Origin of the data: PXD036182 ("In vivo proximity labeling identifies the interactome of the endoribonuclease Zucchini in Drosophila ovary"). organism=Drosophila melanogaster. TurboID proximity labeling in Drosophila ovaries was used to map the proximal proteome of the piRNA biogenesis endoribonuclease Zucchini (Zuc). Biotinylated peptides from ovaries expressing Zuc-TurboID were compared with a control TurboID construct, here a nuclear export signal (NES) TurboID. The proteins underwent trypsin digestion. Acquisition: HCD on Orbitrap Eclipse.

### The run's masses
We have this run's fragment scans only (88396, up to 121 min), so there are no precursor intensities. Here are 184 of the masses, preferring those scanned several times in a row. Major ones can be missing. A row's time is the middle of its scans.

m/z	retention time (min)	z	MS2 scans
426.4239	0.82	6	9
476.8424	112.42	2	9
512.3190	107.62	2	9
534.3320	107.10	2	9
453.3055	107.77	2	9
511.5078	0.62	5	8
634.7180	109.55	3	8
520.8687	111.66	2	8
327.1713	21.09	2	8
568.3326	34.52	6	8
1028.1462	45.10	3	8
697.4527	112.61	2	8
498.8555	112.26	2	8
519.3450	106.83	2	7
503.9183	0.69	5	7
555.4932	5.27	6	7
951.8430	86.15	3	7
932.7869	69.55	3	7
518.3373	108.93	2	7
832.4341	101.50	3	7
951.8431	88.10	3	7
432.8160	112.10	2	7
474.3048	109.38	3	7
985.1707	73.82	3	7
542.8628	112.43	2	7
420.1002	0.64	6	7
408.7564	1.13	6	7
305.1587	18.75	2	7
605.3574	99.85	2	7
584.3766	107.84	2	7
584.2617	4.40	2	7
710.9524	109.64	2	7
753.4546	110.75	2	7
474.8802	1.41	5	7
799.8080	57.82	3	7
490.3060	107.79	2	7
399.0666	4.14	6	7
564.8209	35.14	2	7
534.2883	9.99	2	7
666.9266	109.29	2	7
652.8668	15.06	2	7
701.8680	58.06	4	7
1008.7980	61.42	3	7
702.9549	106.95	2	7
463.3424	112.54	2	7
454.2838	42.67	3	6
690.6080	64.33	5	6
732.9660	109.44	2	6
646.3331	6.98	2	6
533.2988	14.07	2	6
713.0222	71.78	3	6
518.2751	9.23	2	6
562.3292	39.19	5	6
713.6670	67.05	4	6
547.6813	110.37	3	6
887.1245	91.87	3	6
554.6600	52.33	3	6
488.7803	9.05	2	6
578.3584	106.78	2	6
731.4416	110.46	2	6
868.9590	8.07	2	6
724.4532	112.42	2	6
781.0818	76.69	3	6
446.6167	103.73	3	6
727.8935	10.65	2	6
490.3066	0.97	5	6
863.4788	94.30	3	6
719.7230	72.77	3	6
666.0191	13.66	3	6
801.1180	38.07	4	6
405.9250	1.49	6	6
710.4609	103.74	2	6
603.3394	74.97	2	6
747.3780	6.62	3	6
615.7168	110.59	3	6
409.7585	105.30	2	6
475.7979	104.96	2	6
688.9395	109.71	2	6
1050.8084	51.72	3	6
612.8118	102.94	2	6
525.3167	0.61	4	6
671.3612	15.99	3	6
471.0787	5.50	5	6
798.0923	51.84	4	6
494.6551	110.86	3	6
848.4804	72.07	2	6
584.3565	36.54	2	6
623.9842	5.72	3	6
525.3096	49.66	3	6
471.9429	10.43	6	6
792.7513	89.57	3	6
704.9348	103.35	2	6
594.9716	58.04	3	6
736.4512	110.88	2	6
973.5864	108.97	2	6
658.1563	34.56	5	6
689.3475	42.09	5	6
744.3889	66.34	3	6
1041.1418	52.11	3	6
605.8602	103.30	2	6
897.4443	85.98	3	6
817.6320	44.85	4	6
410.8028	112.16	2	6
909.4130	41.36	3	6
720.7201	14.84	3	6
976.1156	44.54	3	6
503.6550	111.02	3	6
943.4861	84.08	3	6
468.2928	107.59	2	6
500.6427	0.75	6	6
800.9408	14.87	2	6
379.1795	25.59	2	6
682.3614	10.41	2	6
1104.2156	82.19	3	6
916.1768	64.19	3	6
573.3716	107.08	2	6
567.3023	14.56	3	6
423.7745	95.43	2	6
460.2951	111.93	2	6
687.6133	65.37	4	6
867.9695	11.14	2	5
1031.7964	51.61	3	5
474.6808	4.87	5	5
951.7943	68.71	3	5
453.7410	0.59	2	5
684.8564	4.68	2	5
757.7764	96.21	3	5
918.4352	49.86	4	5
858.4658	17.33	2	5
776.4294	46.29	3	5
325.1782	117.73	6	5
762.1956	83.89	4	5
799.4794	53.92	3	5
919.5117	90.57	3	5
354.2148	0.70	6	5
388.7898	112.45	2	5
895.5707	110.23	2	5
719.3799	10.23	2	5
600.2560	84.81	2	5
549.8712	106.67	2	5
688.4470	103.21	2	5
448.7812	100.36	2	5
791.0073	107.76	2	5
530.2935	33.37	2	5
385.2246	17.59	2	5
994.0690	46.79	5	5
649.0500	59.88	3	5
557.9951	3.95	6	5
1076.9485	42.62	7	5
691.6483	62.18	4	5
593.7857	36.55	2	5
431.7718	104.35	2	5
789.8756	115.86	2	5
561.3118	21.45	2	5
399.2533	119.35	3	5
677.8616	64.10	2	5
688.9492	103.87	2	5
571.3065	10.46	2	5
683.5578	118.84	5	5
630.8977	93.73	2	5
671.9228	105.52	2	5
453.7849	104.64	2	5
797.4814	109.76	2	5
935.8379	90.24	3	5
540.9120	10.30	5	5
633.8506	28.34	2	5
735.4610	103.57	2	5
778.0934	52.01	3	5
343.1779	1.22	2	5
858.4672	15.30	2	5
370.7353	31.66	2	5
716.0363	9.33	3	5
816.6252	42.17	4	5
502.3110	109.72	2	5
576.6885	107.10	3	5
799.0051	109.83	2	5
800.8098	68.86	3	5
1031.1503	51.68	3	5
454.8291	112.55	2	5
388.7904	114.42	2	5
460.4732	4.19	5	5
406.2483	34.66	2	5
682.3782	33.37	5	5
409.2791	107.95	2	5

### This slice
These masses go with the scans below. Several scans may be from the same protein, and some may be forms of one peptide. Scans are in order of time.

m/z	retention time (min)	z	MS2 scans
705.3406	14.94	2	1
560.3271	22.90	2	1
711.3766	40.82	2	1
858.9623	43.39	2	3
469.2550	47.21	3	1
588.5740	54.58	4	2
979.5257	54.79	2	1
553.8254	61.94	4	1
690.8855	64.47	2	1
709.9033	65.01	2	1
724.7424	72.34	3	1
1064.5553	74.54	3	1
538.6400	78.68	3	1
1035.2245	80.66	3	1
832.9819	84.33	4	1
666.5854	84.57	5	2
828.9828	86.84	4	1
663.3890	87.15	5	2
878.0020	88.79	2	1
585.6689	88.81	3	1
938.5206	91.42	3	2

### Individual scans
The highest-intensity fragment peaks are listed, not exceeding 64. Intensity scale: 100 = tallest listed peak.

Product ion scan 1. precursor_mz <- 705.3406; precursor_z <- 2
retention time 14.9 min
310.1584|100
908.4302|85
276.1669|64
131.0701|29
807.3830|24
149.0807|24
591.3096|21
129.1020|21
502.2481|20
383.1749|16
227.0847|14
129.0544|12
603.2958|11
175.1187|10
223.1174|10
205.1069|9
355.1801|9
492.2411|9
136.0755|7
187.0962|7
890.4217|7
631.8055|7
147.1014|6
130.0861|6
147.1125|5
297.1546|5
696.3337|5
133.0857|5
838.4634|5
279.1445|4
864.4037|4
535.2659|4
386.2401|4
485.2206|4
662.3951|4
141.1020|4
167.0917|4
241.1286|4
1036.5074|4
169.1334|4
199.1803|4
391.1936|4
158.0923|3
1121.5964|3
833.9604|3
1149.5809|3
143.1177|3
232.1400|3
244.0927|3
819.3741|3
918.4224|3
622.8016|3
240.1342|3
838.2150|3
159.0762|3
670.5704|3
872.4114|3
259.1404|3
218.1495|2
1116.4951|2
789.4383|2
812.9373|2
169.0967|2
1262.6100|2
What each peak is: 175.1187: y1; 276.1669: y2; 391.1936: y3; 492.2411: y4; 591.3096: y5; 807.3830: y7; 908.4302: y8; 1262.6100: y9; 631.8055: y9++; 502.2481: b2; 603.2958: b3; 819.3741: b5; 158.0923: y1-NH3; 259.1404: y2-NH3; 890.4217: y8-H2O; 622.8016: y9-H2O++; 485.2206: b2-NH3; 1116.4951: b8-H2O; 696.3337: prec-H2O++
Call: FK(+226.08)TTDVTDTR (0.90)
Protein: ATP-dependent RNA helicase me31b (me31B, P23128)

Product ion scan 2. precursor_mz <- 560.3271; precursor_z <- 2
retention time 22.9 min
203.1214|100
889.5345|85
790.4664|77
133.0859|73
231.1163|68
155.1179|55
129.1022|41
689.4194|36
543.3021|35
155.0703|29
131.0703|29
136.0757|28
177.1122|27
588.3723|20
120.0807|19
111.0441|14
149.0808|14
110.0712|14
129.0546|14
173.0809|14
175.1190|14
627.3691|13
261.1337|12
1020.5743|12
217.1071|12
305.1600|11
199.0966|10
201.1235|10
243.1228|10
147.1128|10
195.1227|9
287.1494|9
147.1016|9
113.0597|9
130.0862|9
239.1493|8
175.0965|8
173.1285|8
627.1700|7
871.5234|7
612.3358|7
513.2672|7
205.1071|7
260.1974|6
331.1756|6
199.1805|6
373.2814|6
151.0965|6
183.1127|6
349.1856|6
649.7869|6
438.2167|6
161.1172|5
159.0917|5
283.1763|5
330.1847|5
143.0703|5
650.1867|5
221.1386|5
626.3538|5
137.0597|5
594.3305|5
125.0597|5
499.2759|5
What each peak is: 147.1128: y1; 260.1974: y2; 373.2814: y3; 588.3723: y6; 689.4194: y7; 790.4664: y8; 889.5345: y9; 1020.5743: y10; 231.1163: b2; 330.1847: b3; 129.1022: y1-H2O; 130.0862: y1-NH3; 871.5234: y9-H2O; 203.1214: a2
Call: VMVTTGGTILK (0.99)
Protein: ATP-dependent RNA helicase me31b (me31B, P23128)

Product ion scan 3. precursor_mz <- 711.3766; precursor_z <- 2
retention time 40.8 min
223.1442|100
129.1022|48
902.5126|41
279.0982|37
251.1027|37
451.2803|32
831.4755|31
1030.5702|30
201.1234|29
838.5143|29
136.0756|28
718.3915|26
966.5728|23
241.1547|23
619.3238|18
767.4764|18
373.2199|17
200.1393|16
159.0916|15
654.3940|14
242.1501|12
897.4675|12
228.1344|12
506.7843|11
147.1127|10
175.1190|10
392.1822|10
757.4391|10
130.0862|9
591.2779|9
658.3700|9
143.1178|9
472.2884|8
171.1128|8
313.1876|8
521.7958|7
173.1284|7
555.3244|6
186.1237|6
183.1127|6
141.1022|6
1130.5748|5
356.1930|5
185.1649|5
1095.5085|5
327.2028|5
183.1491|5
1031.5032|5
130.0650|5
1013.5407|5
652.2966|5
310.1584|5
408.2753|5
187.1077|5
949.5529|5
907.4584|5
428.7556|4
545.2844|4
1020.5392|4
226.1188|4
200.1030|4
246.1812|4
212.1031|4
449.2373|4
What each peak is: 175.1190: y1; 373.2199: y3; 472.2884: y4; 619.3238: y5; 718.3915: y6; 831.4755: y7; 902.5126: y8; 1030.5702: y9; 279.0982: b2; 392.1822: b3; 591.2779: b5; 356.1930: y3-NH3; 555.3244: y5-CH4SO; 654.3940: y6-CH4SO; 767.4764: y7-CH4SO; 838.5143: y8-CH4SO; 966.5728: y9-CH4SO; 1013.5407: y9-NH3; 506.7843: y9-H2O++; 251.1027: a2; 313.1876: internal-IQA; 136.0756: immonium Y
Call: DYIQALVM(+15.99)VPTR (0.99)
Protein: ATP-dependent RNA helicase me31b (me31B, P23128)

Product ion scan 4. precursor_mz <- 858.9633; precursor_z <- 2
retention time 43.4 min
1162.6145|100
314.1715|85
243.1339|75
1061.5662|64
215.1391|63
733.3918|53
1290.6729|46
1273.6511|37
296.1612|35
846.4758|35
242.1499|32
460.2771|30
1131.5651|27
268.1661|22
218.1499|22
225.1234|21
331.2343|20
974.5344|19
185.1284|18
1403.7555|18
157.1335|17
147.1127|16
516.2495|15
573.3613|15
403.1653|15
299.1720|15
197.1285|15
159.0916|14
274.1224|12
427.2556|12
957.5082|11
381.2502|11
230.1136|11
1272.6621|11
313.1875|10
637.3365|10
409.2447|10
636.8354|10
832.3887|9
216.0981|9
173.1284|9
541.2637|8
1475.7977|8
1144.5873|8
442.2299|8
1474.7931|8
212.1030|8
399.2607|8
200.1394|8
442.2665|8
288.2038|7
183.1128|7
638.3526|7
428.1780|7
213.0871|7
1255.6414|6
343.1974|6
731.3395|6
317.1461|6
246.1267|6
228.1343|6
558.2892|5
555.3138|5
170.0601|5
What each peak is: 147.1127: y1; 218.1499: y2; 331.2343: y3; 460.2771: y4; 573.3613: y5; 733.3918: y6; 846.4758: y7; 974.5344: y8; 1061.5662: y9; 1162.6145: y10; 1290.6729: y11; 1403.7555: y12; 1474.7931: y13; 243.1339: b2; 314.1715: b3; 427.2556: b4; 555.3138: b5; 200.1394: y2-H2O; 442.2665: y4-H2O; 957.5082: y8-NH3; 1272.6621: y11-H2O; 1273.6511: y11-NH3; 636.8354: y11-H2O++; 225.1234: b2-H2O; 296.1612: b3-H2O; 409.2447: b4-H2O; 638.3526: b6-H2O; 215.1391: a2; 399.2607: a4; 157.1335: internal-LA-CO; 185.1284: internal-LA; 212.1030: internal-QT-H2O; 216.0981: internal-SQ; 230.1136: internal-QT; 242.1499: internal-LQ; 246.1267: internal-IC(+57.02)-CO; 274.1224: internal-IC(+57.02); 313.1875: internal-ALQ; 317.1461: internal-QTS; 343.1974: internal-LQT; 403.1653: internal-C(+57.02)IE; 516.2495: internal-IC(+57.02)IE; 637.3365: y11-H2O++ 13C; 1475.7977: y13 13C
Call: ELALQTSQIC(+57.02)IELAK (0.99)
Protein: ATP-dependent RNA helicase me31b (me31B, P23128)

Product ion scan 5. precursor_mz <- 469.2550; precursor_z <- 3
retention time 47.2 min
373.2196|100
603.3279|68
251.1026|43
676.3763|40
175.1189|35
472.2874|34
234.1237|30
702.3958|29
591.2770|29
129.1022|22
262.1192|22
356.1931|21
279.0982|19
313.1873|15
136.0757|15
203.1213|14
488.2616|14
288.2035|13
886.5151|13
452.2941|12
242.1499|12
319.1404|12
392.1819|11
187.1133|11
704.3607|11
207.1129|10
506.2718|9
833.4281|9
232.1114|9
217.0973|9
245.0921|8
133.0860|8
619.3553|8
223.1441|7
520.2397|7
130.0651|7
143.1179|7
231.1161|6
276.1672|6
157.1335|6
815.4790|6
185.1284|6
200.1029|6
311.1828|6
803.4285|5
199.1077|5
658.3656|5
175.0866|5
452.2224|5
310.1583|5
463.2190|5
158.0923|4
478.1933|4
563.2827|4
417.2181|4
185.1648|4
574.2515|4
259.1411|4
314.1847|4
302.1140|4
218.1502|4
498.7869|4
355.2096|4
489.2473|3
Compared with scan 3, this peptide measures about 16.00 Da lighter. Recurring here: scan 3's b2, b3, b5, y1, y3 and y4. Moved by the same mass: that scan's y5 to 603.3279, y6 to 702.3958, y7 to 815.4790, y8 to 886.5151.
What each peak is: 175.1189: y1; 276.1672: y2; 373.2196: y3; 187.1133: y3++; 472.2874: y4; 603.3279: y5; 702.3958: y6; 815.4790: y7; 886.5151: y8; 279.0982: b2; 392.1819: b3; 520.2397: b4; 591.2770: b5; 704.3607: b6; 803.4285: b7; 158.0923: y1-NH3; 259.1411: y2-NH3; 355.2096: y3-H2O; 356.1931: y3-NH3; 498.7869: y9-H2O++; 574.2515: b5-NH3; 251.1026: a2; 563.2827: a5; 157.1335: internal-AL-CO; 185.1284: internal-AL; 199.1077: internal-PT; 200.1029: internal-QA; 203.1213: internal-VM-CO; 231.1161: internal-VM; 242.1499: internal-IQ; 313.1873: internal-IQA; 136.0757: immonium Y
Call: DYIQALVMVPTR (0.99)
Protein: ATP-dependent RNA helicase me31b (me31B, P23128)

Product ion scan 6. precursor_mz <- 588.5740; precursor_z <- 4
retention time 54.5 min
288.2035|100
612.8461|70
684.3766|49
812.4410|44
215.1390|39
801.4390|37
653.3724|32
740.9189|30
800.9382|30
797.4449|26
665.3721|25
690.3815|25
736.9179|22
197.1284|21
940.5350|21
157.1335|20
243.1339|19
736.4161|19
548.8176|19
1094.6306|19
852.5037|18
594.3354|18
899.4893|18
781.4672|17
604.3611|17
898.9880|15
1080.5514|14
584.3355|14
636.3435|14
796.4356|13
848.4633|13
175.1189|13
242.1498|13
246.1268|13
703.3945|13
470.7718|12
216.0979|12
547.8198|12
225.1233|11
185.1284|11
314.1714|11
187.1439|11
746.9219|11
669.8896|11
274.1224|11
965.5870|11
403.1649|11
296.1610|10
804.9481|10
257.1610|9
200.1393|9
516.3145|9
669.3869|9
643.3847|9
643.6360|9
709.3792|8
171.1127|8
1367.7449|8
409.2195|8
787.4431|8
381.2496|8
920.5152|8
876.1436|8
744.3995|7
Relative to scan 4, the neutral mass is about 634.35 Da heavier. Shared peaks include scan 4's b2 and b3. Shifted by that mass: that scan's y1 to 781.4672 (y6 here), y2 to 852.5037 (y7 here), y3 to 965.5870 (y8 here), y4 to 1094.6306 (y9 here), y6 to 1367.7449 (y11 here).
What each peak is: 175.1189: y1; 288.2035: y2; 516.3145: y4; 653.3724: y5; 781.4672: y6; 852.5037: y7; 965.5870: y8; 1094.6306: y9; 547.8198: y9++; 604.3611: y10++; 1367.7449: y11; 684.3766: y11++; 740.9189: y12++; 804.9481: y13++; 848.4633: y14++; 898.9880: y15++; 243.1339: b2; 314.1714: b3; 636.3435: y5-NH3; 796.4356: y13-NH3++; 225.1233: b2-H2O; 296.1610: b3-H2O; 215.1390: a2; 157.1335: internal-LA-CO; 185.1284: internal-LA; 200.1393: internal-AK; 216.0979: internal-SQ; 242.1498: internal-LQ; 246.1268: internal-IC(+57.02)-CO; 274.1224: internal-IC(+57.02); 403.1649: internal-C(+57.02)IE; 899.4893: y15++ 13C
Call: ELALQTSQIC(+57.02)IELAKHLDIR (0.99)
Protein: ATP-dependent RNA helicase me31b (me31B, P23128)

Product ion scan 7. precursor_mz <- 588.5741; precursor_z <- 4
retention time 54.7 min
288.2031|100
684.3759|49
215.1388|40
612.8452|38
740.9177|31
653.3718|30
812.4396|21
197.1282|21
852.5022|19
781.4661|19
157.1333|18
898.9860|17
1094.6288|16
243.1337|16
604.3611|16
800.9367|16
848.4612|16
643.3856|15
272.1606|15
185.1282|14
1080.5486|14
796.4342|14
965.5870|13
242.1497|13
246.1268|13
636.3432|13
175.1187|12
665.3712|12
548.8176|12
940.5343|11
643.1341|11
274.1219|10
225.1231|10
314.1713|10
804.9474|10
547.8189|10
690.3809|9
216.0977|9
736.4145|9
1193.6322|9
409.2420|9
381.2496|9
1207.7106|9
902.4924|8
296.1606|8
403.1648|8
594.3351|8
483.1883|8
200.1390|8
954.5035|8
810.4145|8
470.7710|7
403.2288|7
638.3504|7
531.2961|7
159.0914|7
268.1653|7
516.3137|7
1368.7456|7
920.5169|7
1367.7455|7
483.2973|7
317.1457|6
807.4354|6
Same precursor as scan 6 and at about the same time. The peaks in common include scan 6's y9++, y10++, y11, y11++, y12++, y13++, y14++ and y15++.
What each peak is: 175.1187: y1; 288.2031: y2; 403.2288: y3; 516.3137: y4; 653.3718: y5; 781.4661: y6; 852.5022: y7; 965.5870: y8; 483.2973: y8++; 1094.6288: y9; 547.8189: y9++; 1207.7106: y10; 604.3611: y10++; 1367.7455: y11; 684.3759: y11++; 740.9177: y12++; 804.9474: y13++; 848.4612: y14++; 898.9860: y15++; 243.1337: b2; 314.1713: b3; 636.3432: y5-NH3; 796.4342: y13-NH3++; 954.5035: y16-NH3++; 225.1231: b2-H2O; 296.1606: b3-H2O; 409.2420: b4-H2O; 638.3504: b6-H2O; 215.1388: a2; 157.1333: internal-LA-CO; 185.1282: internal-LA; 200.1390: internal-AK; 216.0977: internal-SQ; 242.1497: internal-LQ; 246.1268: internal-IC(+57.02)-CO; 274.1219: internal-IC(+57.02); 317.1457: internal-QTS; 403.1648: internal-C(+57.02)IE; 1368.7456: y11 13C
Call: ELALQTSQIC(+57.02)IELAKHLDIR (0.99)
Protein: ATP-dependent RNA helicase me31b (me31B, P23128)

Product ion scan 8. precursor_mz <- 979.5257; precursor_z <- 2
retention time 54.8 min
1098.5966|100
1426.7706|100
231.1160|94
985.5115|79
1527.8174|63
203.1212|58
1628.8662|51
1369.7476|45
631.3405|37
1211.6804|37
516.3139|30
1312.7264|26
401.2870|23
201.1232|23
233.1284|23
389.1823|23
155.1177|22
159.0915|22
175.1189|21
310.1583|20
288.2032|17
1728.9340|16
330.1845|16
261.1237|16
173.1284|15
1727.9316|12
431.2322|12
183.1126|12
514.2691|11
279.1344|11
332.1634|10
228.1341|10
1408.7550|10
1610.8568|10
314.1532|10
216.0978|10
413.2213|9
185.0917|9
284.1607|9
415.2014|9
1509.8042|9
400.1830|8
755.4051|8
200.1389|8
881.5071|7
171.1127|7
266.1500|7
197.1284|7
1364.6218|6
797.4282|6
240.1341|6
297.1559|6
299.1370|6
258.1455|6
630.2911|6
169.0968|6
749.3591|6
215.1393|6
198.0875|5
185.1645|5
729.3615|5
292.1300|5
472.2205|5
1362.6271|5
Relative to scan 2, the neutral mass is about 838.40 Da heavier. Recurring here: scan 2's b2 and b3. Moved by the same mass: scan 2's y1 to 985.5115 (y6 here), y2 to 1098.5966 (y7 here), y3 to 1211.6804 (y8 here), y6 to 1426.7706 (y11 here), y7 to 1527.8174 (y12 here).
What each peak is: 175.1189: y1; 288.2032: y2; 401.2870: y3; 516.3139: y4; 631.3405: y5; 985.5115: y6; 1098.5966: y7; 1211.6804: y8; 1312.7264: y9; 1369.7476: y10; 1426.7706: y11; 1527.8174: y12; 1628.8662: y13; 1727.9316: y14; 231.1160: b2; 330.1845: b3; 431.2322: b4; 1408.7550: y11-H2O; 1509.8042: y12-H2O; 755.4051: y12-H2O++; 1610.8568: y13-H2O; 413.2213: b4-H2O; 514.2691: b5-H2O; 729.3615: b8-H2O; 203.1212: a2; 173.1284: internal-VT-CO; 183.1126: internal-VT-H2O; 197.1284: internal-TI-H2O; 198.0875: internal-TGG-H2O; 201.1232: internal-VT; 215.1393: internal-TI; 216.0978: internal-TGG; 314.1532: internal-MVT-H2O; 332.1634: internal-MVT; 1728.9340: y14 13C
Call: VMVTTGGTILK(+226.08)DDILR (0.90)
Protein: ATP-dependent RNA helicase me31b (me31B, P23128)

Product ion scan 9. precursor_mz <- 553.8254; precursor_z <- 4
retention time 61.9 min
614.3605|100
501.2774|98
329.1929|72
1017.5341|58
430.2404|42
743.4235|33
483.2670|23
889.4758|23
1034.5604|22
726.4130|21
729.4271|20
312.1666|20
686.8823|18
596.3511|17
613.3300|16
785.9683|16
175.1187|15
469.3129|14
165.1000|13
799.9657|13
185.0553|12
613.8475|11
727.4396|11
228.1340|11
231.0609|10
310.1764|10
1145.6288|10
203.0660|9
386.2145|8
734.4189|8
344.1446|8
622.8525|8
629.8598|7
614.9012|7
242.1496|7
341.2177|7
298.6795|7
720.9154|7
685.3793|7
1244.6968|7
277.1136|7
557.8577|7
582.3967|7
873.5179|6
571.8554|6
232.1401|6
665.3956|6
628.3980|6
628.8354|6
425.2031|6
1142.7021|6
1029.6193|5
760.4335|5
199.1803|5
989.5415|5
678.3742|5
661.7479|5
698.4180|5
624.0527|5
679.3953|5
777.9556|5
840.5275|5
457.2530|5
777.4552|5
What each peak is: 175.1187: y1; 232.1401: y2; 329.1929: y3; 165.1000: y3++; 430.2404: y4; 501.2774: y5; 614.3605: y6; 727.4396: y7; 840.5275: y8; 231.0609: b2; 344.1446: b3; 613.3300: b5; 726.4130: b6; 889.4758: b7; 1017.5341: b8; 1145.6288: b9; 1244.6968: b10; 622.8525: b10++; 686.8823: b11++; 743.4235: b12++; 799.9657: b13++; 312.1666: y3-NH3; 483.2670: y5-H2O; 596.3511: y6-H2O; 298.6795: y6-H2O++; 613.8475: b10-H2O++; 678.3742: b11-NH3++; 734.4189: b12-H2O++; 203.0660: a2; 698.4180: a6; 989.5415: a8; 228.1340: internal-VQ; 242.1496: internal-QL; 341.2177: internal-VQL; 469.3129: internal-KVQL
Call: DDILRIYQKVQLIIATPGR (0.99)
Protein: ATP-dependent RNA helicase me31b (me31B, P23128)

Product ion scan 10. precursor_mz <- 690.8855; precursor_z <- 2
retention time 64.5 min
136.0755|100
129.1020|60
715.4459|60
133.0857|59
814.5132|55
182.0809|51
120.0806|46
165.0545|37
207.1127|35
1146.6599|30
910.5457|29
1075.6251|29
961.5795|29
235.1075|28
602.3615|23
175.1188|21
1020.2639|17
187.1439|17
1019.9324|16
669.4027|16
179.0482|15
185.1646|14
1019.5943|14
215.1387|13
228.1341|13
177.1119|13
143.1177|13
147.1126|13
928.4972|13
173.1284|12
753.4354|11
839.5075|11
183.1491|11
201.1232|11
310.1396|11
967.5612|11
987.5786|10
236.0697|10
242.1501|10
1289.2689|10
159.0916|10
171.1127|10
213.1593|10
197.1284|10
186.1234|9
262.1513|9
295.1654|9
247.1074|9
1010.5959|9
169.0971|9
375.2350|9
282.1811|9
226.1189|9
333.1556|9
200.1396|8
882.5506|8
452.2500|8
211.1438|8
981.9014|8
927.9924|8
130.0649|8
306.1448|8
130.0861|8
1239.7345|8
What each peak is: 175.1188: y1; 262.1513: y2; 375.2350: y3; 602.3615: y5; 715.4459: y6; 814.5132: y7; 961.5795: y8; 1075.6251: y9; 1146.6599: y10; 235.1075: b2; 306.1448: b3; 207.1127: a2; 333.1556: internal-ANF; 120.0806: immonium F; 136.0755: immonium Y
Call: AYANFVINILSR (0.99)
Protein: LD23868p (Dmel\CG16721, Q9W461)

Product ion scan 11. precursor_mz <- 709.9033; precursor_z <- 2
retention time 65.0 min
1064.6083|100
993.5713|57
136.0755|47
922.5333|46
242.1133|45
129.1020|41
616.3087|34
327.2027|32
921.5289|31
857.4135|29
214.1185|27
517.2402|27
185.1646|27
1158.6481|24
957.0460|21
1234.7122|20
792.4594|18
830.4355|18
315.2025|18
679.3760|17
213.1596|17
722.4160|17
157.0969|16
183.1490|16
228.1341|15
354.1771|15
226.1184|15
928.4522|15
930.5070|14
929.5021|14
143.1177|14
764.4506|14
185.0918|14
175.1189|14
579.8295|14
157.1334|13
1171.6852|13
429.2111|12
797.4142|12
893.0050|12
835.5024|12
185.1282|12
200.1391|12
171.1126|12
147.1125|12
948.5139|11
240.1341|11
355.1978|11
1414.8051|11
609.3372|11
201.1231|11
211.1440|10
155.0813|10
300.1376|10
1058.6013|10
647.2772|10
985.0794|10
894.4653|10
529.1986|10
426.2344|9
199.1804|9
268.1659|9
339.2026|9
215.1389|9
What each peak is: 175.1189: y1; 609.3372: y5; 722.4160: y6; 835.5024: y7; 922.5333: y8; 993.5713: y9; 1064.6083: y10; 1234.7122: y12; 185.0918: b2; 242.1133: b3; 355.1978: b4; 426.2344: b5; 679.3760: b8-H2O; 792.4594: b9-H2O; 157.0969: a2; 214.1185: a3; 327.2027: a4; 268.1659: internal-PGI; 339.2026: internal-PGIA
Call: SPGIAASLLSISFR (0.99)
Protein: Coilin (coil, A1Z7A8)

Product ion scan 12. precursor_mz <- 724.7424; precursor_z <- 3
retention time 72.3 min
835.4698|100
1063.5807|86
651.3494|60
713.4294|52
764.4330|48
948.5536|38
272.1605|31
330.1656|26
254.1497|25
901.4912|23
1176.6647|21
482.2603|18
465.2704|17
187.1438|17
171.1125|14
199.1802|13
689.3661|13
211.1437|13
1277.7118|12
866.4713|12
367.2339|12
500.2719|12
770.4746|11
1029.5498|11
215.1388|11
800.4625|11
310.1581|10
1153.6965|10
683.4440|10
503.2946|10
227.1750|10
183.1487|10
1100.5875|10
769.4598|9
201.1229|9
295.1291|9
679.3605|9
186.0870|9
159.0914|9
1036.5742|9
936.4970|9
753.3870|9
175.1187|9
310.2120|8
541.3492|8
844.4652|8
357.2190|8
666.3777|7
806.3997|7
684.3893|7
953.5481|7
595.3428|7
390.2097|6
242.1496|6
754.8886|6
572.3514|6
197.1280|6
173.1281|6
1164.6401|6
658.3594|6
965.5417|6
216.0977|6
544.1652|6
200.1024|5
What each peak is: 175.1187: y1; 390.2097: y3; 503.2946: y4; 713.4294: y6; 357.2190: y6++; 844.4652: y7; 901.4912: y8; 1029.5498: y9; 1100.5875: y10; 227.1750: b2; 658.3594: b6; 953.5481: b9-H2O; 199.1802: a2
Call: LILC(+57.02)ASLISVAQGMPIISQR picked at isotope +2 (0.99)
Protein: LD23868p (Dmel\CG16721, Q9W461)

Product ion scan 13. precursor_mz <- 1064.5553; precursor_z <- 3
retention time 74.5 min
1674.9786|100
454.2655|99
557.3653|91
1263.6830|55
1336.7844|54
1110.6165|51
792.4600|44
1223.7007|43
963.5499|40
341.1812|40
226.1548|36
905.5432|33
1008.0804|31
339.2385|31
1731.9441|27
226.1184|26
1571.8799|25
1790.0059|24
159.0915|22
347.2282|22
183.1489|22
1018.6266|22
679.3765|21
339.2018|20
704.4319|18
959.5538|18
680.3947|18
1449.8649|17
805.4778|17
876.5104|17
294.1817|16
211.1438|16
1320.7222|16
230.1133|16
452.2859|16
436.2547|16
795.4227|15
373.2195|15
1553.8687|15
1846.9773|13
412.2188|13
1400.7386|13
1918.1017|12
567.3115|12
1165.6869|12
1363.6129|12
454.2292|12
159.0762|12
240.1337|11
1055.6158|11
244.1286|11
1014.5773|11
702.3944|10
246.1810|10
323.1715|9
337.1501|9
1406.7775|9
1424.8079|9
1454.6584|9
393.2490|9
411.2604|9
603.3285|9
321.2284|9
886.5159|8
Relative to scan 5, this peptide measures about 1785.90 Da heavier. The peaks in common include scan 5's y3, y5, y6 and y8.
What each peak is: 373.2195: y3; 603.3285: y5; 702.3944: y6; 886.5159: y8; 1014.5773: y9; 1731.9441: y15; 1846.9773: y16; 1263.6830: y22++; 159.0762: b2; 230.1133: b3
Call: TGAYC(+57.02)IPVLEQIDPTKDYIQALVMVPTR (0.90)
Protein: ATP-dependent RNA helicase me31b (me31B, P23128)
Another precursor seems to contribute: LPKDPQILLFSATFPLTVK, 2+, precursor 1064.62. Ions: 211.1438: b2; 246.1810: y2; 339.2385: b3; 347.2282: y3; 454.2655: b4; 557.3653: y5; 679.3765: b6; 704.4319: y6; 792.4600: b7; 805.4778: y7; 905.5432: b8; 963.5499: y9; 1018.6266: b9; 1110.6165: y10; 1223.7007: y11; 1336.7844: y12; 1424.8079: b13; 1449.8649: y13; 1571.8799: b14; 1674.9786: y15; 1790.0059: y16; 1918.1017: y17

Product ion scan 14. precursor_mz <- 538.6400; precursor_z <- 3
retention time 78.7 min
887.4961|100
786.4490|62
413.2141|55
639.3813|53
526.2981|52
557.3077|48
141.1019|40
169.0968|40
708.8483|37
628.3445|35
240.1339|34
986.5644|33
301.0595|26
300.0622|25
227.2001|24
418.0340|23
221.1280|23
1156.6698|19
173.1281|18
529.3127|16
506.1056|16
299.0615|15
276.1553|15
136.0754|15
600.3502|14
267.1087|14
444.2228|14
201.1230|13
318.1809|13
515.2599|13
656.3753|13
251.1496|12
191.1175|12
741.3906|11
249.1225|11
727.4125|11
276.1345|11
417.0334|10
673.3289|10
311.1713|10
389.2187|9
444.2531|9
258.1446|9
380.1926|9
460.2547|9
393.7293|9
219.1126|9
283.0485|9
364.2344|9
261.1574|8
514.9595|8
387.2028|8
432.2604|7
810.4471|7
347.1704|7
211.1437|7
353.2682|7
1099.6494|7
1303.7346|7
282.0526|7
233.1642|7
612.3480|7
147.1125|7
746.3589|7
What each peak is: 147.1125: y1; 276.1553: y2; 413.2141: y3; 526.2981: y4; 639.3813: y5; 786.4490: y6; 393.7293: y6++; 887.4961: y7; 444.2531: y7++; 986.5644: y8; 1099.6494: y9; 1156.6698: y10; 1303.7346: y11; 514.9595: y14+++; 169.0968: b2; 240.1339: b3; 311.1713: b4; 515.2599: b6; 628.3445: b7; 727.4125: b8; 258.1446: y2-H2O; 810.4471: b9-H2O; 141.1019: a2; 600.3502: a7; 173.1281: internal-VT-CO; 191.1175: internal-AF-CO; 201.1230: internal-VT; 219.1126: internal-AF; 221.1280: internal-TF-CO; 233.1642: internal-FL-CO; 249.1225: internal-TF; 251.1496: internal-LH; 261.1574: internal-FL; 267.1087: internal-HE; 276.1345: internal-AFG; 318.1809: internal-FGL; 347.1704: internal-AAFG; 364.2344: internal-LLH; 380.1926: internal-LHE; 387.2028: internal-PAAF; 389.2187: internal-AFGL; 444.2228: internal-PAAFG; 557.3077: internal-PAAFGL
Call: APAAFGLVTFLLHEK (0.99)
Protein: RE66826p (Zip102B, Q5BII0)

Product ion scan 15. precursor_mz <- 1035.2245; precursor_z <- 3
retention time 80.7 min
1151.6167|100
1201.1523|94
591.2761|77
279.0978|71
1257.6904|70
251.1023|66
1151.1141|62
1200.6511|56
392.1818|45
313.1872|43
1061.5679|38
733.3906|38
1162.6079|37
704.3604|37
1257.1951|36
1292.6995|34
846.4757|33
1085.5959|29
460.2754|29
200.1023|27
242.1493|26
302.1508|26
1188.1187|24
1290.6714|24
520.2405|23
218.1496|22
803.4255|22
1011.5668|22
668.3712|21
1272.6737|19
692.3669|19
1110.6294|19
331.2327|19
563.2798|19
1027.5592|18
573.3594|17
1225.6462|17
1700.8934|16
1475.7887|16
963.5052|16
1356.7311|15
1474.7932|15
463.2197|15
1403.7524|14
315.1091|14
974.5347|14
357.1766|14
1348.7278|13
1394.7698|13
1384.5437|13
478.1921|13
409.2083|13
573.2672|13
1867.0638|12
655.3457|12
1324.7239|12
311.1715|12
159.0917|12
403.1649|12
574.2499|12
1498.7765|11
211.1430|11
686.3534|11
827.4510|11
Relative to scan 4, the neutral mass is about 1386.74 Da heavier. The peaks in common include scan 4's y6, y7, y8, y9, y10, y11, y12 and y13. Shifted by that mass: that scan's b3 to 1700.8934 (b15 here).
What each peak is: 218.1496: y2; 331.2327: y3; 460.2754: y4; 573.3594: y5; 733.3906: y6; 846.4757: y7; 974.5347: y8; 1061.5679: y9; 1162.6079: y10; 1290.6714: y11; 1403.7524: y12; 1474.7932: y13; 1085.5959: y19++; 1151.1141: y20++; 1200.6511: y21++; 1257.1951: y22++; 1292.6995: y23++; 1356.7311: y24++; 279.0978: b2; 392.1818: b3; 520.2405: b4; 591.2761: b5; 704.3604: b6; 803.4255: b7; 1700.8934: b15; 1272.6737: y11-H2O; 1027.5592: y18-NH3++; 573.2672: b5-H2O; 574.2499: b5-NH3; 686.3534: b6-H2O; 1498.7765: b13-H2O; 251.1023: a2; 563.2798: a5; 200.1023: internal-QA; 242.1493: internal-IQ; 313.1872: internal-IQA; 403.1649: internal-C(+57.02)IE; 668.3712: internal-PTRELA; 1151.6167: y20++ 13C; 1201.1523: y21++ 13C; 1257.6904: y22++ 13C; 1475.7887: y13 13C
Call: DYIQALVMVPTRELALQTSQIC(+57.02)IELAK (0.99)
Protein: ATP-dependent RNA helicase me31b (me31B, P23128)

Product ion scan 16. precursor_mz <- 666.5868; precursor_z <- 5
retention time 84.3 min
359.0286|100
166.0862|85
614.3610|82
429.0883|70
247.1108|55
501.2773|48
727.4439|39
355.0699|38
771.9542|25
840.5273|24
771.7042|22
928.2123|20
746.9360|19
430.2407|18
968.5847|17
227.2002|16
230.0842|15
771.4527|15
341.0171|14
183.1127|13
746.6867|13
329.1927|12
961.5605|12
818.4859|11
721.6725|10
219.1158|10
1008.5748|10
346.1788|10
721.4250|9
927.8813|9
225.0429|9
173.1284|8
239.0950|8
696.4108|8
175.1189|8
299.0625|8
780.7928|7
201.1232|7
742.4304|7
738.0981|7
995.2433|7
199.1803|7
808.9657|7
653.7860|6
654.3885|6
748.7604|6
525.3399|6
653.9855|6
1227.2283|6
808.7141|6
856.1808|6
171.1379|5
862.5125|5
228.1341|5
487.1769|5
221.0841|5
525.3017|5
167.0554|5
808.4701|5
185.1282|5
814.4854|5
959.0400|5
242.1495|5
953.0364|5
Compared with scan 9, this peptide measures about 1116.63 Da heavier. Recurring here: that scan's y1, y3, y4, y5, y6, y7 and y8.
What each peak is: 175.1189: y1; 329.1927: y3; 430.2407: y4; 501.2773: y5; 614.3610: y6; 727.4439: y7; 840.5273: y8; 968.5847: y9; 738.0981: y19+++; 780.7928: y20+++; 1227.2283: y21++; 818.4859: y21+++; 856.1808: y22+++; 927.8813: y25+++; 961.5605: y26+++; 995.2433: y27+++; 247.1108: b2; 346.1788: b3; 183.1127: b2-CH4SO; 219.1158: a2; 653.7860: prec-CH4SO^5; 653.9855: prec-CH4SO^5 13C; 928.2123: y25+++ 13C
Call: VM(+15.99)VTTGGTILKDDILRIYQKVQLIIATPGR (0.99)
Protein: ATP-dependent RNA helicase me31b (me31B, P23128)

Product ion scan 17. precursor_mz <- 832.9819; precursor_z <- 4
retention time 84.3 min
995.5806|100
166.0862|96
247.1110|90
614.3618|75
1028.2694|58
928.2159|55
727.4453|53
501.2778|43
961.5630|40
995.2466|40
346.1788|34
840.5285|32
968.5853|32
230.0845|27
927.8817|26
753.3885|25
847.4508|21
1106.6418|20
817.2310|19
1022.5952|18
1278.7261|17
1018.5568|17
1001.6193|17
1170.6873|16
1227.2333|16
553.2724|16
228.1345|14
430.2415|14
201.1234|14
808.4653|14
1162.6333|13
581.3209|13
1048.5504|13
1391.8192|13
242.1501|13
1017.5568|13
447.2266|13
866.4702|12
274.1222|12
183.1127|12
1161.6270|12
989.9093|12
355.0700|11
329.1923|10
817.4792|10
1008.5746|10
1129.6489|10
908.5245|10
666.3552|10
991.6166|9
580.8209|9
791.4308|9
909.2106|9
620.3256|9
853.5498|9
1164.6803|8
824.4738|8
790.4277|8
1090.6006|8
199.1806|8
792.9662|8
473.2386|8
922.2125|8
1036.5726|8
Same neutral mass as scan 16, at another charge and at about the same time. Recurring here: scan 16's y6, y7, y8, y9, y21++, y25+++, y26+++ and y27+++.
What each peak is: 329.1923: y3; 430.2415: y4; 501.2778: y5; 614.3618: y6; 727.4453: y7; 840.5285: y8; 968.5853: y9; 991.6166: y17++; 1106.6418: y19++; 1170.6873: y20++; 1227.2333: y21++; 927.8817: y25+++; 961.5630: y26+++; 995.2466: y27+++; 1028.2694: y28+++; 247.1110: b2; 346.1788: b3; 447.2266: b4; 183.1127: b2-CH4SO; 201.1234: internal-VT; 228.1345: internal-VQ; 242.1501: internal-QL; 928.2159: y25+++ 13C; 995.5806: y27+++ 13C
Call: VM(+15.99)VTTGGTILKDDILRIYQKVQLIIATPGR (0.99)
Protein: ATP-dependent RNA helicase me31b (me31B, P23128)

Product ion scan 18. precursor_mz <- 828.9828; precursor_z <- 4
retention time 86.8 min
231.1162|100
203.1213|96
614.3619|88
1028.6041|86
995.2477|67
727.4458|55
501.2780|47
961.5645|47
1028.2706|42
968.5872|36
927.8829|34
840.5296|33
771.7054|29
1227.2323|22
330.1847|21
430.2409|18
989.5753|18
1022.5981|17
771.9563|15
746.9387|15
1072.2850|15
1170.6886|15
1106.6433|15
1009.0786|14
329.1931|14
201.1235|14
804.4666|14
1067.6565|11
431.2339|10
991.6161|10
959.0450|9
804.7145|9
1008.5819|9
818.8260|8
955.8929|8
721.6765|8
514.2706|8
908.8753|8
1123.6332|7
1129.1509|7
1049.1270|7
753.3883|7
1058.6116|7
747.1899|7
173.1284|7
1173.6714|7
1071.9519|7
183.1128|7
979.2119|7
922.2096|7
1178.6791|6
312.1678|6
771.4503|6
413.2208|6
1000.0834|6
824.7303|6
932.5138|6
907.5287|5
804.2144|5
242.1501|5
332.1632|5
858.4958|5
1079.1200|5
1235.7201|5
Relative to scan 16, the neutral mass is about 16.00 Da lighter. The peaks in common include that scan's y6, y7, y8, y9, y21++, y25+++, y26+++ and y27+++. Shifted by that mass: that scan's b2 to 231.1162, b3 to 330.1847.
What each peak is: 329.1931: y3; 430.2409: y4; 501.2780: y5; 614.3619: y6; 727.4458: y7; 840.5296: y8; 968.5872: y9; 1067.6565: y10; 991.6161: y17++; 1049.1270: y18++; 1106.6433: y19++; 1170.6886: y20++; 1227.2323: y21++; 908.8753: y24+++; 927.8829: y25+++; 961.5645: y26+++; 995.2477: y27+++; 1028.2706: y28+++; 771.4503: y28++++; 1071.9519: y29+++; 804.2144: y29++++; 231.1162: b2; 330.1847: b3; 431.2339: b4; 1123.6332: b20++; 413.2208: b4-H2O; 514.2706: b5-H2O; 203.1213: a2; 824.7303: prec-NH3++++; 173.1284: internal-VT-CO; 183.1128: internal-VT-H2O; 201.1235: internal-VT; 242.1501: internal-QL; 332.1632: internal-MVT; 804.4666: y29++++ 13C; 804.7145: y29++++ 13C2; 1028.6041: y28+++ 13C; 1072.2850: y29+++ 13C
Call: VMVTTGGTILKDDILRIYQKVQLIIATPGR (0.99)
Protein: ATP-dependent RNA helicase me31b (me31B, P23128)

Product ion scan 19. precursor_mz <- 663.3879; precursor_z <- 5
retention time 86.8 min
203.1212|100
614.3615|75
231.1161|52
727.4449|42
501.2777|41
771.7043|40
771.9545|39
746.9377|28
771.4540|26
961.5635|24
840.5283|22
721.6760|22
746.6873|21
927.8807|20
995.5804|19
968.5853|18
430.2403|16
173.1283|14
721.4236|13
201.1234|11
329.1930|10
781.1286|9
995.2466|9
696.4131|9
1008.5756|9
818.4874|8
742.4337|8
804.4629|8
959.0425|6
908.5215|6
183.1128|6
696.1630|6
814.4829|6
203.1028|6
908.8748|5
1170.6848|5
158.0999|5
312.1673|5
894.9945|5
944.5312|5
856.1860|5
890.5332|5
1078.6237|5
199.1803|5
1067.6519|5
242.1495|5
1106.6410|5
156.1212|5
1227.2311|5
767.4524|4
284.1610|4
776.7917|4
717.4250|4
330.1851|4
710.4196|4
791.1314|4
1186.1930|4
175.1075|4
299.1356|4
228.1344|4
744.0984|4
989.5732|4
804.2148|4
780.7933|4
Same neutral mass as scan 18, in a different charge state and at about the same time. The peaks in common include that scan's y10, y19++, y20++, y21++, y24+++, y25+++, y26+++ and y27+++.
What each peak is: 329.1930: y3; 430.2403: y4; 501.2777: y5; 614.3615: y6; 727.4449: y7; 840.5283: y8; 968.5853: y9; 1067.6519: y10; 1106.6410: y19++; 1170.6848: y20++; 780.7933: y20+++; 1227.2311: y21++; 818.4874: y21+++; 856.1860: y22+++; 908.8748: y24+++; 927.8807: y25+++; 961.5635: y26+++; 995.2466: y27+++; 231.1161: b2; 330.1851: b3; 995.5804: b27+++; 312.1673: y3-NH3; 710.4196: y7-NH3; 203.1212: a2; 173.1283: internal-VT-CO; 175.1075: internal-TT-CO; 183.1128: internal-VT-H2O; 201.1234: internal-VT; 203.1028: internal-TT; 228.1344: internal-VQ; 242.1495: internal-QL; 781.1286: y20+++ 13C
Call: VMVTTGGTILKDDILRIYQKVQLIIATPGR (0.99)
Protein: ATP-dependent RNA helicase me31b (me31B, P23128)

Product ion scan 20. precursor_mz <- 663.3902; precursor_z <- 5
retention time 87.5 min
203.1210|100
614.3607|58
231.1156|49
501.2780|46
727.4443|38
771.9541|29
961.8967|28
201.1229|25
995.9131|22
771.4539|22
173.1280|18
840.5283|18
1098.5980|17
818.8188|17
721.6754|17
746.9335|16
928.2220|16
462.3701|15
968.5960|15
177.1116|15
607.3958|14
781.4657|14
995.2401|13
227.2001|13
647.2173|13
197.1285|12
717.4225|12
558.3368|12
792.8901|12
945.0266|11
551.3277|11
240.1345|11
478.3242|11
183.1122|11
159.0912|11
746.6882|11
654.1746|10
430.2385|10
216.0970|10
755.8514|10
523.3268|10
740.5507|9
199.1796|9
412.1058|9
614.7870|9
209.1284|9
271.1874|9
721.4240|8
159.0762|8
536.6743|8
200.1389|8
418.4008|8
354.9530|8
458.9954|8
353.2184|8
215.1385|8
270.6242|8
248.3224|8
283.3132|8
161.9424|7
The same precursor as scan 19. Shared peaks include scan 19's b2, y4, y5, y6, y7, y8, y9 and y27+++.
What each peak is: 430.2385: y4; 501.2780: y5; 614.3607: y6; 727.4443: y7; 840.5283: y8; 968.5960: y9; 995.2401: y27+++; 231.1156: b2; 551.3277: b11++; 961.8967: b26+++; 203.1210: a2; 216.0970: internal-TGG
Call: VMVTTGGTILKDDILRIYQKVQLIIATPGR (0.90)
Protein: ATP-dependent RNA helicase me31b (me31B, P23128)

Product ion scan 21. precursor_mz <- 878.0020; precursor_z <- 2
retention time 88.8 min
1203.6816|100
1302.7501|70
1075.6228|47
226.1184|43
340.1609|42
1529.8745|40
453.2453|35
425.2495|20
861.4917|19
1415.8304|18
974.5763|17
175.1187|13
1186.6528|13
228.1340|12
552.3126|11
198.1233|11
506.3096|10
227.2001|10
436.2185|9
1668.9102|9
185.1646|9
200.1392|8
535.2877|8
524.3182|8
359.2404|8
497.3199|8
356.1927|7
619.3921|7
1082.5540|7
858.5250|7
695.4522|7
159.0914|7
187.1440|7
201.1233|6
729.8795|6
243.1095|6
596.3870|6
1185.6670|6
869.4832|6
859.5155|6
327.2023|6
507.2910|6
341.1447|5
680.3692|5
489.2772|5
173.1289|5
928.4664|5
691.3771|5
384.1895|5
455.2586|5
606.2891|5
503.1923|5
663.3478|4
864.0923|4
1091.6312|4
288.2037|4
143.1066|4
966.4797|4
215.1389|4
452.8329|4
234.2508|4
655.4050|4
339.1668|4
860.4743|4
What each peak is: 175.1187: y1; 288.2037: y2; 359.2404: y3; 506.3096: y4; 619.3921: y5; 861.4917: y7; 974.5763: y8; 1075.6228: y9; 1203.6816: y10; 1302.7501: y11; 1415.8304: y12; 1529.8745: y13; 226.1184: b2; 340.1609: b3; 453.2453: b4; 552.3126: b5; 680.3692: b6; 489.2772: y4-NH3; 1185.6670: y10-H2O; 1186.6528: y10-NH3; 436.2185: b4-NH3; 535.2877: b5-NH3; 663.3478: b6-NH3; 198.1233: a2; 425.2495: a4; 524.3182: a5; 869.4832: prec-NH3++; 187.1440: internal-TL-CO; 200.1392: internal-NL-CO; 215.1389: internal-TL; 228.1340: internal-NL; 243.1095: internal-QN; 327.2023: internal-NLV; 356.1927: internal-QNL; 455.2586: internal-QNLV
Call: PQNLVQTLNQLFALR (0.99)
Protein: RH51096p (Dmel\CG15443, Q9VR04)

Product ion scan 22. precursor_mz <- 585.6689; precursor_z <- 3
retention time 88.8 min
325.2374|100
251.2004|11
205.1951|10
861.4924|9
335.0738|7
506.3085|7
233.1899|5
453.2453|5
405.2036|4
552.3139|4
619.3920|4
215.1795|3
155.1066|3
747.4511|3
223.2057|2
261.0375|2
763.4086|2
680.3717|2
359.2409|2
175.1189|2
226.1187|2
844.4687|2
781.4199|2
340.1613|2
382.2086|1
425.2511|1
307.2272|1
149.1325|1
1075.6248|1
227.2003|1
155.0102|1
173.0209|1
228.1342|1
Same neutral mass as scan 21, in a different charge state and at about the same time. Shared peaks include scan 21's b5, b6, y1, y3, y4, y5, y7 and y9.
What each peak is: 175.1189: y1; 359.2409: y3; 506.3085: y4; 619.3920: y5; 747.4511: y6; 861.4924: y7; 1075.6248: y9; 226.1187: b2; 340.1613: b3; 453.2453: b4; 552.3139: b5; 680.3717: b6; 781.4199: b7; 844.4687: y7-NH3; 763.4086: b7-H2O; 425.2511: a4
Call: PQNLVQTLNQLFALR (0.99)
Protein: RH51096p (Dmel\CG15443, Q9VR04)

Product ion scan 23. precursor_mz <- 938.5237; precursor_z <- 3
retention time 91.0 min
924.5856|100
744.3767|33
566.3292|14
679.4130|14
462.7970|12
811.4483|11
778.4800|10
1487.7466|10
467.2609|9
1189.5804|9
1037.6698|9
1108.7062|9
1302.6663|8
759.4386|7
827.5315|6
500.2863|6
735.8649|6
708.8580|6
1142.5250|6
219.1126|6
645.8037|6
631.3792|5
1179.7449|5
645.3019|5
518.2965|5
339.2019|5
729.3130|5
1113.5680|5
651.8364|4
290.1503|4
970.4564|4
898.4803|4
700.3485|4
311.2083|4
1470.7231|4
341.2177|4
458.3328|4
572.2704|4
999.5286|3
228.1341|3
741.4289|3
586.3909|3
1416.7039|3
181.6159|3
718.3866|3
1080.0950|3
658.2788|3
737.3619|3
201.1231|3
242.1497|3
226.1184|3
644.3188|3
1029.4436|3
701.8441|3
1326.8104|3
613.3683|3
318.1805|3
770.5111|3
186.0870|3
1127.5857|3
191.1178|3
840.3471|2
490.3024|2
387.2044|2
What each peak is: 458.3328: y4; 586.3909: y5; 770.5111: y7; 827.5315: y8; 924.5856: y9; 462.7970: y9++; 1037.6698: y10; 1108.7062: y11; 1179.7449: y12; 1326.8104: y13; 201.1231: b2; 518.2965: b5; 631.3792: b6; 759.4386: b7; 1189.5804: b11; 1302.6663: b12; 1416.7039: b13; 1487.7466: b14; 500.2863: b5-H2O; 613.3683: b6-H2O; 741.4289: b7-H2O; 1470.7231: b14-NH3; 490.3024: a5; 186.0870: internal-NA; 191.1178: internal-AF-CO; 219.1126: internal-AF; 226.1184: internal-PGA; 228.1341: internal-NI; 242.1497: internal-LQ; 290.1503: internal-AFA; 318.1805: internal-LGF; 339.2019: internal-AIPG; 341.2177: internal-IQV; 467.2609: internal-PGAIQ; 566.3292: internal-PGAIQV
Call: LSLGFLQSNDNINAFAAIPGAIQVLVK (0.99)
Protein: RH51096p (Dmel\CG15443, Q9VR04)
Another precursor seems to contribute: FPAQNC(+57.02)PDVLFLALLNTSPPMTPLR, 3+, precursor 938.16. Ions: 811.4483: y7; 898.4803: y8; 999.5286: y9; 1029.4436: b9; 1113.5680: y10; 1142.5250: b10

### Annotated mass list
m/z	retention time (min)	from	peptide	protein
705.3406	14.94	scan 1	FK(+226.08)TTDVTDTR	me31B
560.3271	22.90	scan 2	VMVTTGGTILK	me31B
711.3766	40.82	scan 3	DYIQALVM(+15.99)VPTR	me31B
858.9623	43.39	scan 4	ELALQTSQIC(+57.02)IELAK	me31B
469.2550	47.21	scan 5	DYIQALVMVPTR	me31B
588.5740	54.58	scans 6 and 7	ELALQTSQIC(+57.02)IELAKHLDIR	me31B
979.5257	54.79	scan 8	VMVTTGGTILK(+226.08)DDILR	me31B
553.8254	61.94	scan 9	DDILRIYQKVQLIIATPGR	me31B
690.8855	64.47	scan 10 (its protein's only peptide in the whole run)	AYANFVINILSR	LD23868p (Q9W461) (rests on one peptide)
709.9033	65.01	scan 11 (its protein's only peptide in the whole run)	SPGIAASLLSISFR	coil (rests on one peptide)
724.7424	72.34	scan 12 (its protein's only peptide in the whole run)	LILC(+57.02)ASLISVAQGMPIISQR picked at isotope +2	LD23868p (Q9W461) (rests on one peptide)
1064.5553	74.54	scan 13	TGAYC(+57.02)IPVLEQIDPTKDYIQALVMVPTR	me31B
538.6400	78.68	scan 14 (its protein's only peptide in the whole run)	APAAFGLVTFLLHEK	Zip102B (rests on one peptide)
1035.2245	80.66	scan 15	DYIQALVMVPTRELALQTSQIC(+57.02)IELAK	me31B
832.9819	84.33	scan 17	VM(+15.99)VTTGGTILKDDILRIYQKVQLIIATPGR	me31B
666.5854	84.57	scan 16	VM(+15.99)VTTGGTILKDDILRIYQKVQLIIATPGR	me31B
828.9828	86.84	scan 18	VMVTTGGTILKDDILRIYQKVQLIIATPGR	me31B
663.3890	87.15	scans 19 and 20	VMVTTGGTILKDDILRIYQKVQLIIATPGR	me31B
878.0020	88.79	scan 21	PQNLVQTLNQLFALR	RH51096p (Q9VR04)
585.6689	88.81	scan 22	PQNLVQTLNQLFALR	RH51096p (Q9VR04)
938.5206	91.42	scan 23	LSLGFLQSNDNINAFAAIPGAIQVLVK	RH51096p (Q9VR04)

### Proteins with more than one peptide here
- Scans 1, 2, 3, 4, 5, 6, 7, 8, 9, 13, 15, 16, 17, 18, 19 and 20: 10 peptides of ATP-dependent RNA helicase me31b (me31B, P23128). These scans cover residues 47-56 and 109-186 of its 459 residues.
- Scans 10 and 12: 2 peptides of LD23868p (Dmel\CG16721, Q9W461). These scans cover residues 169-180 and 311-330 of its 494 residues.
- Scans 21, 22 and 23: 2 peptides of RH51096p (Dmel\CG15443, Q9VR04). These scans cover residues 83-109 and 310-324 of its 358 residues.